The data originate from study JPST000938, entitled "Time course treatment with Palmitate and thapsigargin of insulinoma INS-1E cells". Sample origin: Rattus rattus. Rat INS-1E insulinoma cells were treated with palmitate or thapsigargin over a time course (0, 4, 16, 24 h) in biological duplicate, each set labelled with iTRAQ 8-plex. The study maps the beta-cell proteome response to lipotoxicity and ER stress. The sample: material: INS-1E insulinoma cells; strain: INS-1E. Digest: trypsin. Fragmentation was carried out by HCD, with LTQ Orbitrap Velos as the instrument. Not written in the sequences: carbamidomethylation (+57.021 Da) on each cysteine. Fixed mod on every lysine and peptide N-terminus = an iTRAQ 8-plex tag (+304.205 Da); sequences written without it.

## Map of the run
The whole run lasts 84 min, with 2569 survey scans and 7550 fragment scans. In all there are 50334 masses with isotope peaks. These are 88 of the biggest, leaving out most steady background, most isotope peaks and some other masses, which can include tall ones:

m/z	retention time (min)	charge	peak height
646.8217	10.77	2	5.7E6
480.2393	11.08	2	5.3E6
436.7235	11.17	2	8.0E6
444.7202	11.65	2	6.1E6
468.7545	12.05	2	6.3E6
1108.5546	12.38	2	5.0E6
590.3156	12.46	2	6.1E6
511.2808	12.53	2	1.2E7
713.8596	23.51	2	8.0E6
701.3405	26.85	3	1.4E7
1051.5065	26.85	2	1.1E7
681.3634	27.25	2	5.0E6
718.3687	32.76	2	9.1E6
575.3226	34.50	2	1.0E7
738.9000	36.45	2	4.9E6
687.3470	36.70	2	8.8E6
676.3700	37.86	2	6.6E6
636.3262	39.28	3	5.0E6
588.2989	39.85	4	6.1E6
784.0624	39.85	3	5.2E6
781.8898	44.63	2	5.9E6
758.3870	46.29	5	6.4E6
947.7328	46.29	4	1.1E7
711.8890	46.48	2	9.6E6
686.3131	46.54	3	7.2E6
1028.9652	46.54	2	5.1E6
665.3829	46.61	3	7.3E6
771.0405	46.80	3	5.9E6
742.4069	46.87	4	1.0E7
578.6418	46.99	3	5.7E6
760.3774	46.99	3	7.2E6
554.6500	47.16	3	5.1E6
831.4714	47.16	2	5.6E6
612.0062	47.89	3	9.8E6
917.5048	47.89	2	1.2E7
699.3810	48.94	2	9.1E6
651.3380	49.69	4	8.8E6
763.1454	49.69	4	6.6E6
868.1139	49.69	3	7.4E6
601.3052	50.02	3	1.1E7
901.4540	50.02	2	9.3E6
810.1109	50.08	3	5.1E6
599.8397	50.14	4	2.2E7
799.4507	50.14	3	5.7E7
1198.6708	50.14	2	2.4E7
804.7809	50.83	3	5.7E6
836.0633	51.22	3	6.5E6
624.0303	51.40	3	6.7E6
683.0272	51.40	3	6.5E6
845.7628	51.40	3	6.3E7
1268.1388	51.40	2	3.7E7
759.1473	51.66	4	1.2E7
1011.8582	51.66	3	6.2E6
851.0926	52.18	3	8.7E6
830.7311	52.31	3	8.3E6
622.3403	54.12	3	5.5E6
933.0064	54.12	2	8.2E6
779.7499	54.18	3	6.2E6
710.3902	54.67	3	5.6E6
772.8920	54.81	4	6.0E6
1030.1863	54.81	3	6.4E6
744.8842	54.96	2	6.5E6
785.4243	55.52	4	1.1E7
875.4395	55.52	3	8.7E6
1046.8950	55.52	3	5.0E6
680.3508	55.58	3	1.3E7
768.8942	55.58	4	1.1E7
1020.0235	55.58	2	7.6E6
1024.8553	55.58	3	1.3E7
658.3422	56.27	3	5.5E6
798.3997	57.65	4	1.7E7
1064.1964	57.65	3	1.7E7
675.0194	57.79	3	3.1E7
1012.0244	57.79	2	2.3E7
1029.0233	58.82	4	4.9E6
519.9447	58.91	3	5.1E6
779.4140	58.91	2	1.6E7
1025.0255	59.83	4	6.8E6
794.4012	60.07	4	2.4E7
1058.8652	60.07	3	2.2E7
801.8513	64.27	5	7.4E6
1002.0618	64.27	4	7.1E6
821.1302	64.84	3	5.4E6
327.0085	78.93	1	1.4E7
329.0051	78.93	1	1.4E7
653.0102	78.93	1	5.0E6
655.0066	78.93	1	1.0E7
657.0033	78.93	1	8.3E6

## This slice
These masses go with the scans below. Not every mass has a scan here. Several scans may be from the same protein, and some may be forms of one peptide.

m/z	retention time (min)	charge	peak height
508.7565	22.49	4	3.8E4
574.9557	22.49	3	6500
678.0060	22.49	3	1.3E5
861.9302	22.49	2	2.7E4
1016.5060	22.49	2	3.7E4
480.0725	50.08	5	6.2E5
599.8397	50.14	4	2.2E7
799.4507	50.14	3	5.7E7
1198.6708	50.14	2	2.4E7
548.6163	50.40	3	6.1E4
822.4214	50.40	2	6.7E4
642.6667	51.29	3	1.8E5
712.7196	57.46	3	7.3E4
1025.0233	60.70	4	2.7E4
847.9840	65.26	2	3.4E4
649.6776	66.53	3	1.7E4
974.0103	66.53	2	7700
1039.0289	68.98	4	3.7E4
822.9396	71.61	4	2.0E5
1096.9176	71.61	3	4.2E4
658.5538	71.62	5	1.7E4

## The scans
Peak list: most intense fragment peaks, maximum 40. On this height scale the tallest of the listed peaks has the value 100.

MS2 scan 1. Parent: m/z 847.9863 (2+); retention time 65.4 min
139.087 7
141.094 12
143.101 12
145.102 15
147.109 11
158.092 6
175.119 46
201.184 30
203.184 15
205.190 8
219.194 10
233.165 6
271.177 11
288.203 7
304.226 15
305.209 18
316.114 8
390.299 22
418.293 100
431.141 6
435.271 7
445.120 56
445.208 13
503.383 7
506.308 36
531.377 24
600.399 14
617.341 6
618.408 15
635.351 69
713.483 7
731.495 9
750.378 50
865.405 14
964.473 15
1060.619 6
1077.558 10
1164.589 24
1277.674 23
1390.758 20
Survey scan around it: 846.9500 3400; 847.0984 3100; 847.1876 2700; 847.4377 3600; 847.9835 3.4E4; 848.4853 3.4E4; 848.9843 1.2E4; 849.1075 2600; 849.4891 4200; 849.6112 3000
Peak annotations: y1 +R = 175.119, y2 +I = 288.203, y3 +F = 435.271, y4 +A = 506.308, y5 +E = 635.351, y6 +D = 750.378, y7 +D = 865.405, y8 +V = 964.473, y9 +L = 1077.558, y10 +S = 1164.589, y11 +L = 1277.674, b1 +L = 418.293, b2 +L = 531.377, b3 +S = 618.408, b4 +L = 731.495, b7 +VDD = 1060.619, y1-NH3 = 158.092, y2-NH3 = 271.177, y5-H2O = 617.341, b3-H2O = 600.399, b4-H2O = 713.483, a1 = 390.299, a2 = 503.383, internal-DEA = 316.114, internal-DDEA = 431.141, cleaved tag = 305.209
Suggested sequence: LLSLVDDEAFIR (99%)
From: Glycogen phosphorylase, brain form (Pygb, P53534, Rattus norvegicus)

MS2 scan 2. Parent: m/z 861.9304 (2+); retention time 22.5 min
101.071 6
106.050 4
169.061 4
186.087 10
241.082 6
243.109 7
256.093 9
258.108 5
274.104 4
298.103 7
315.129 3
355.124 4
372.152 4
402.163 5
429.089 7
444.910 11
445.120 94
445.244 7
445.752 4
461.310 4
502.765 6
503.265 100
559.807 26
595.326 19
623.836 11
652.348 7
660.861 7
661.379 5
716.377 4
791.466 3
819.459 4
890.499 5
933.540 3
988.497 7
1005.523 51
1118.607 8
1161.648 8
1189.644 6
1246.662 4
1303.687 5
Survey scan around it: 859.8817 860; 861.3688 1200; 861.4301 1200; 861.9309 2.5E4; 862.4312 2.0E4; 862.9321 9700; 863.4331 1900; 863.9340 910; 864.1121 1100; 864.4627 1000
Peak annotations: y1 +S = 106.050, b1 +R = 461.310, b5 = 819.459, b6 +A = 890.499, b7 +D = 1005.523, b7++ = 503.265, b8 +L = 1118.607, b8++ = 559.807, b9 +A = 1189.644, b9++ = 595.326, b10 +G = 1246.662, b10++ = 623.836, b11 +G = 1303.687, b11++ = 652.348, b12++ +Q = 716.377, y3-H2O = 274.104, y4-H2O = 402.163, b7-NH3 = 988.497, a5 = 791.466, a9 = 1161.648, internal-GQ = 186.087, internal-GGQ = 243.109, internal-QE = 258.108, internal-GQE = 315.129, internal-GGQE = 372.152, imm(Q) = 101.071
Suggested sequence: RAESAADLAGGQEGS (99%)
From: Zinc finger protein 280D (Zfp280d, A0ABK0LVH6, Rattus norvegicus)

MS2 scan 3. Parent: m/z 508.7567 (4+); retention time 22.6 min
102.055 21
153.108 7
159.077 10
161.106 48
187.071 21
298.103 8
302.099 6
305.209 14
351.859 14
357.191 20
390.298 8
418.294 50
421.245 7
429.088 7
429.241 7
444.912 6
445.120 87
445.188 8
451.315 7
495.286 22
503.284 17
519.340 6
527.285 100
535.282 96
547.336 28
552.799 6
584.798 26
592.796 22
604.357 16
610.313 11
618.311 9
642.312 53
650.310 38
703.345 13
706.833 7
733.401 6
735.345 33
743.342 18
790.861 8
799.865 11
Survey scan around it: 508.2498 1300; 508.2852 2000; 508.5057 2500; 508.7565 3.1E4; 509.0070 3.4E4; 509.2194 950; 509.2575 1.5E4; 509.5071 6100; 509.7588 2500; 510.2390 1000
Peak annotations: y1 +K = 451.315, y4++ +RSM[Dioxidation] = 429.241, y6++ +PD = 535.282, y6+++ = 357.191, y7++ +D = 592.796, y8++ +D = 650.310, y10++ +GE = 743.342, b1 +L = 418.294, b2 +E = 547.336, b3 +G = 604.357, b4 +E = 733.401, a1 = 390.298, a2 = 519.340, internal-GED = 302.099, imm(E) = 102.055, cleaved tag = 305.209
Suggested sequence: LEGEDDPDRSM[Dioxidation]K (90%)
From: Chromogranin-A (Chga, P10354, Rattus norvegicus)

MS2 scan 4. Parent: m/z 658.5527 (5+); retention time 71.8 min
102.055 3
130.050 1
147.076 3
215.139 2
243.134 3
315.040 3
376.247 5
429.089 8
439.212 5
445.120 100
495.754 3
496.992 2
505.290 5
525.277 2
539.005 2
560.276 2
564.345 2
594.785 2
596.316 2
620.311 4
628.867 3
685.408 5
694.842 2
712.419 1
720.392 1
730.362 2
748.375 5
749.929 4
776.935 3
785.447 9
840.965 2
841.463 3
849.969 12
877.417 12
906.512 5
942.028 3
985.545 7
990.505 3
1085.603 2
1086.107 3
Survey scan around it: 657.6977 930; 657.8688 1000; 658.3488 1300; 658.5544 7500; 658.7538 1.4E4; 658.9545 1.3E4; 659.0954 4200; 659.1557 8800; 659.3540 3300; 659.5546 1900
Peak annotations: y1 +Q = 147.076, y4 +HQL = 525.277, y5 +A = 596.316, y7++ +KV = 564.345, y8++ +E = 628.867, y9++ +L = 685.408, y10++ +E = 749.929, y11++ +A = 785.447, y12++ +E = 849.969, y13++ +I = 906.512, y14++ +A = 942.028, y15++ +S = 985.545, y17++ +SL = 1085.603, b1 +A = 376.247, b2 +E = 505.290, b4 +DQ = 748.375, b5 +E = 877.417, b6 +L = 990.505, y1-NH3 = 130.050, y2-NH3 = 243.134, y11-NH3++ = 776.935, y12-H2O++ = 840.965, y12-NH3++ = 841.463, b4-H2O = 730.362, a4 = 720.392, imm(E) = 102.055, y17++ isotope = 1086.107
Suggested sequence: AEDQELESLSAIEAELEKVAHQLQ (99%)
From: Chromogranin-A (Chga, P10354, Rattus norvegicus)

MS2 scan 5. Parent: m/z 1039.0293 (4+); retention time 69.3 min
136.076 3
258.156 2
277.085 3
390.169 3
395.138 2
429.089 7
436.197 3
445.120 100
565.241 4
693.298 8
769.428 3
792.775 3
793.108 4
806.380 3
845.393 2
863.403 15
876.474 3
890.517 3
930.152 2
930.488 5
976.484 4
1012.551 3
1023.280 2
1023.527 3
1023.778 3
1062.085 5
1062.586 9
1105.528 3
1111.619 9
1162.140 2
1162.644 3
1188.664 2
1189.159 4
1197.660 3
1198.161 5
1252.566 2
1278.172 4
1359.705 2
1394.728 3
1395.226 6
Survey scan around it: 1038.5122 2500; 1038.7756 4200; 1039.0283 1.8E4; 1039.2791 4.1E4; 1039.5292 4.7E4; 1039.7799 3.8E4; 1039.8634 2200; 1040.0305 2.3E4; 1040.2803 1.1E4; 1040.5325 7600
Peak annotations: y3 +CTR = 436.197, y4 +E = 565.241, y5 +Q = 693.298, y6 +I = 806.380, y7 +G = 863.403, y8 +L = 976.484, y9 +E = 1105.528, y10 +M[Oxidation] = 1252.566, b11++ = 890.517, b13++ +ED = 1012.551, b14++ +V = 1062.085, b15++ +V = 1111.619, b16++ +T = 1162.140, b17++ +A = 1197.660, b20++ +CYA = 1394.728, y2-H2O = 258.156, y7-H2O = 845.393, b17-H2O++ = 1188.664, b17-NH3++ = 1189.159, internal-LM[Oxidation]E = 390.169, internal-ACY = 395.138, imm(Y) = 136.076, b14++ isotope = 1062.586, b16++ isotope = 1162.644, b17++ isotope = 1198.161, b20++ isotope = 1395.226
Suggested sequence: LALEETGTEVKEDVVTACYALM[Oxidation]ELGIQECTR (99%)
From: Neurochondrin (Ncdn, O35095, Rattus norvegicus)

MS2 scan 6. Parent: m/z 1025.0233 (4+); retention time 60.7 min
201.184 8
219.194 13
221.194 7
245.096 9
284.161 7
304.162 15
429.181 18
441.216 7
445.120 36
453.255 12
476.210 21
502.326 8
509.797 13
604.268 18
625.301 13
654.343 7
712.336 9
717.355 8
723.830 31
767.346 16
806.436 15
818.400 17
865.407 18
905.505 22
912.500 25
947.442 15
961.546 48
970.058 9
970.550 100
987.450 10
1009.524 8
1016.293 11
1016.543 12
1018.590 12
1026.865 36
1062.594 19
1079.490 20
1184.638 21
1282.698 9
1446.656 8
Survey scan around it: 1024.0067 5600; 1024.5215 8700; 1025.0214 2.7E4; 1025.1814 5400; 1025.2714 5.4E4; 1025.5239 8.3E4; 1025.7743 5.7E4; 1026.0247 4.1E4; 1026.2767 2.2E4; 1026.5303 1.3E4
Peak annotations: y2 +ER = 304.162, y4 +GD = 476.210, y5 +Q = 604.268, y6 +L = 717.355, y7 +T = 818.400, y8 +E = 947.442, y12 = 1446.656, y12++ = 723.830, y13++ +S = 767.346, y15++ +PV = 865.407, y17++ +PM[Oxidation] = 987.450, y19++ +PS = 1079.490, b4 = 806.436, b5 +V = 905.505, b6 +I = 1018.590, b12++ = 970.550, b14++ +PS = 1062.594, b16++ +PM[Oxidation] = 1184.638, b18++ +PV = 1282.698, b12-H2O++ = 961.546, internal-PM[Oxidation] = 245.096, internal-PVS = 284.161, internal-PSPM[Oxidation] = 429.181, internal-PM[Oxidation]PV = 441.216, internal-PSPM[Oxidation]PV = 625.301
Suggested sequence: CVLEVISDSLSKPSPM[Oxidation]PVSPECLETLQGDER (90%)
From: Chromogranin-A (Chga, P10354, Rattus norvegicus)

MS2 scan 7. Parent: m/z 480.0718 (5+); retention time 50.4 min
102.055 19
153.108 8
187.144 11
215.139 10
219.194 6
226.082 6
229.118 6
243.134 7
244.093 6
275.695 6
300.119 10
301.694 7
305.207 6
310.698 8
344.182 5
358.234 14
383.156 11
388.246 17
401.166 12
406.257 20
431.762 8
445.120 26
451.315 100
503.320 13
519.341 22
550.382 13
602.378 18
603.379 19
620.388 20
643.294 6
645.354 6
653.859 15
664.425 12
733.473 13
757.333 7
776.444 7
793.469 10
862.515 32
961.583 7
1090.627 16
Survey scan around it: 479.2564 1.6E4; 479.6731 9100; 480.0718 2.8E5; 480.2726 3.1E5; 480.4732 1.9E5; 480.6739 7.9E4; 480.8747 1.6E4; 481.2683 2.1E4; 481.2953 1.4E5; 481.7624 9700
Peak annotations: y1 +K = 451.315, y2 +V = 550.382, y2++ = 275.695, y3 +N = 664.425, y4 +E = 793.469, y9++ = 653.859, b1 +T = 406.257, b2 +I = 519.341, b3 +T = 620.388, b4 +L = 733.473, b5 +E = 862.515, b6 +V = 961.583, b7 +E = 1090.627, y4-NH3 = 776.444, b3-H2O = 602.378, internal-IT-CO = 187.144, internal-IT = 215.139, internal-EN-H2O = 226.082, internal-EV = 229.118, internal-LE = 243.134, internal-EN = 244.093, internal-PSD = 300.119, internal-TLE = 344.182, internal-PSDT = 401.166, internal-PSDTIE = 643.294, imm(E) = 102.055, cleaved tag = 305.207
Suggested sequence: TITLEVEPSDTIENVK (99%)
From: Ubiquitin-ribosomal protein eS31 fusion protein (Rps27a, P62982, Rattus norvegicus) (or a close relative)

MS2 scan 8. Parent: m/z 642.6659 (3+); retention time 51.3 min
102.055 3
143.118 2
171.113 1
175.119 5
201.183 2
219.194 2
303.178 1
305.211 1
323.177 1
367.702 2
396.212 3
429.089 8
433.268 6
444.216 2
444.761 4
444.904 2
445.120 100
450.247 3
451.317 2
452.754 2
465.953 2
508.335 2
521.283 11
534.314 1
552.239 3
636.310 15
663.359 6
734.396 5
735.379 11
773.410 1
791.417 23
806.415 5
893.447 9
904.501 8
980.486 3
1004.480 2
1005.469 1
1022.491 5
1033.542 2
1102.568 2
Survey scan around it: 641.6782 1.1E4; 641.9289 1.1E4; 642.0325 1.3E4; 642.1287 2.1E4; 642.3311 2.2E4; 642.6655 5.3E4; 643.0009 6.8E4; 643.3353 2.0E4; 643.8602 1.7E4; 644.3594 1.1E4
Peak annotations: y1 +R = 175.119, y2 +Q = 303.178, y3 +F = 450.247, y4 +A = 521.283, y5 +D = 636.310, y6 +V = 735.379, y7 +A = 806.415, y8 +S = 893.447, y9 +E = 1022.491, b1 +Q = 433.268, b2 +T = 534.314, b3 +E = 663.359, b4 +A = 734.396, b5 +G = 791.417, b6 +L = 904.501, b7 +E = 1033.542, y9-H2O = 1004.480, y9-NH3 = 1005.469, b5-H2O = 773.410, b8-H2O = 1102.568, internal-GL-CO = 143.118, internal-GL = 171.113, imm(E) = 102.055, cleaved tag = 305.211
Suggested sequence: QTEAGLESAVDAFQR (99%)
From: Rhophilin-2 (Rhpn2, D4A8N7, Rattus norvegicus)

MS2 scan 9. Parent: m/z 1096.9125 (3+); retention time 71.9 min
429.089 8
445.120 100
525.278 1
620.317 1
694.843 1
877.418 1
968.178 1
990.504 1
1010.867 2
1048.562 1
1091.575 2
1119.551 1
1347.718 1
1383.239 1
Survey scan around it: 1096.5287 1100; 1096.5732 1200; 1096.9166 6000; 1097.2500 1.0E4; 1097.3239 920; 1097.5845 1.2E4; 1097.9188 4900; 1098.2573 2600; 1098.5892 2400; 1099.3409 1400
The same neutral mass as scan 4, at another charge and at about the same time. Recurring here: that scan's b5, b6 and y4.
Peak annotations: y4 = 525.278, b3 +AED = 620.317, b5 +QE = 877.418, b6 +L = 990.504, b7 +E = 1119.551
Suggested sequence: AEDQELESLSAIEAELEKVAHQLQ (60%)
From: Chromogranin-A (Chga, P10354, Rattus norvegicus), if the peptide is right

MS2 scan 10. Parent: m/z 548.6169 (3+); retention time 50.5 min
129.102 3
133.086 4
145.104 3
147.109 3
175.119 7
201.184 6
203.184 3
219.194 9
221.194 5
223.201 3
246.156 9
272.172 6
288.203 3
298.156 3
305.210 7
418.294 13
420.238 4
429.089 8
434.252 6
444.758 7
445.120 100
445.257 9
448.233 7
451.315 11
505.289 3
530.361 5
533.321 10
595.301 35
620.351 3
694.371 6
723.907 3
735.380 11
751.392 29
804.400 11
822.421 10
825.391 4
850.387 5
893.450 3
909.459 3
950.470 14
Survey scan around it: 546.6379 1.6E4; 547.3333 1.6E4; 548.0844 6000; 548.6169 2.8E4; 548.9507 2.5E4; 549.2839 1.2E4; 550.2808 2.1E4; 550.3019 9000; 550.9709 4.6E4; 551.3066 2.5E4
Peak annotations: y1 +R = 175.119, y2 +I = 288.203, y3 +C = 448.233, y4 +F = 595.301, y4++ = 298.156, y5 +V = 694.371, y6 +G = 751.392, y8 +SA = 909.459, b1 +L = 418.294, b2 +D = 533.321, b3 +S = 620.351, b4 +D = 735.380, b5 +S = 822.421, b6 +A = 893.450, b7 +G = 950.470, b5-H2O = 804.400, cleaved tag = 305.210
Suggested sequence: LDSDSAGVFCIR (99%)
From: DNA-directed RNA polymerase subunit (Polr1f, D4ADH7, Rattus norvegicus)

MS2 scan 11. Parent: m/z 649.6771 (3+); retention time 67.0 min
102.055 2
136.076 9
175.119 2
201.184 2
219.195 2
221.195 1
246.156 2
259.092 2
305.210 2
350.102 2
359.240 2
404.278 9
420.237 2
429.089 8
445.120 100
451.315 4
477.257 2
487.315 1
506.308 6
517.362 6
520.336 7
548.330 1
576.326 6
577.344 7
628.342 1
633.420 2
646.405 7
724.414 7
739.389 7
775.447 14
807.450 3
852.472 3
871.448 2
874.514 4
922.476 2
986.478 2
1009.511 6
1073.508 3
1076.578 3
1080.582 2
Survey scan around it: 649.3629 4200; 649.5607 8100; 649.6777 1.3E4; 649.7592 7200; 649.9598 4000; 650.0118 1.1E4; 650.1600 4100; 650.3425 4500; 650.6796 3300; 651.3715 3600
Peak annotations: y1 +R = 175.119, y2 +A = 246.156, y3 +I = 359.240, y4 +F = 506.308, y5 +A = 577.344, y6 +F = 724.414, y7 +M[Oxidation] = 871.448, y8 +D = 986.478, y9 +S = 1073.508, b1 +V = 404.278, b2 +I = 517.362, b3 +E = 646.405, b4 +E = 775.447, b5 +V = 874.514, b7 +SD = 1076.578, y7-CH4SO = 807.450, y8-CH4SO = 922.476, y9-CH4SO = 1009.511, parent-CH4SO+++ = 628.342, internal-SDM[Oxidation] = 350.102, imm(E) = 102.055, cleaved tag = 305.210
Suggested sequence: VIEEVSDM[Oxidation]FAFIAR (99%)
From: Prolyl endopeptidase (Prep, O70196, Rattus norvegicus)

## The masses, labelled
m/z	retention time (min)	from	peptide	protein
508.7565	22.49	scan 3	LEGEDDPDRSM[Dioxidation]K	Chga
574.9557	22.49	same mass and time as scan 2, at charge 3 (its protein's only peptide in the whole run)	RAESAADLAGGQEGS	Zfp280d (rests on one peptide)
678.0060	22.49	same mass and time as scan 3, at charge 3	LEGEDDPDRSM[Dioxidation]K	Chga
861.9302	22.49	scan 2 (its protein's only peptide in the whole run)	RAESAADLAGGQEGS	Zfp280d (rests on one peptide)
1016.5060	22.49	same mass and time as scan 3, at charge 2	LEGEDDPDRSM[Dioxidation]K	Chga
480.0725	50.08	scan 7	TITLEVEPSDTIENVK	Rps27a (or a close relative)
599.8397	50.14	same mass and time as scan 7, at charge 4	TITLEVEPSDTIENVK	Rps27a (or a close relative)
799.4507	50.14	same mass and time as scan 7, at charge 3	TITLEVEPSDTIENVK	Rps27a (or a close relative)
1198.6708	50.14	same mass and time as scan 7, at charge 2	TITLEVEPSDTIENVK	Rps27a (or a close relative)
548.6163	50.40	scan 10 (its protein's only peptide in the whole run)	LDSDSAGVFCIR	Polr1f (rests on one peptide)
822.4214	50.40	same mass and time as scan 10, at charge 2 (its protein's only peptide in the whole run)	LDSDSAGVFCIR	Polr1f (rests on one peptide)
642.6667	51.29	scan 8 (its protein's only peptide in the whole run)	QTEAGLESAVDAFQR	Rhpn2 (rests on one peptide)
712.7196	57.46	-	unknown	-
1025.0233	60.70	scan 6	CVLEVISDSLSKPSPM[Oxidation]PVSPECLETLQGDER	Chga
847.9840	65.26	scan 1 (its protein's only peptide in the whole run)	LLSLVDDEAFIR	Pygb (rests on one peptide)
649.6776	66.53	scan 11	VIEEVSDM[Oxidation]FAFIAR	Prep
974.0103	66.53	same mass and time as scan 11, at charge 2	VIEEVSDM[Oxidation]FAFIAR	Prep
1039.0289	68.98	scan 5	LALEETGTEVKEDVVTACYALM[Oxidation]ELGIQECTR	Ncdn
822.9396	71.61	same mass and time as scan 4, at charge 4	AEDQELESLSAIEAELEKVAHQLQ	Chga
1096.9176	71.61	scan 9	AEDQELESLSAIEAELEKVAHQLQ (uncertain)	Chga, if the peptide is right
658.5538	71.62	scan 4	AEDQELESLSAIEAELEKVAHQLQ	Chga

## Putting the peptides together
- Scans 3, 4 and 6: 3 peptides of Chromogranin-A (Chga, P10354, Rattus norvegicus). These scans cover residues 35-65, 377-388 and 438-461 of its 466 residues. Scan 9 may belong here too.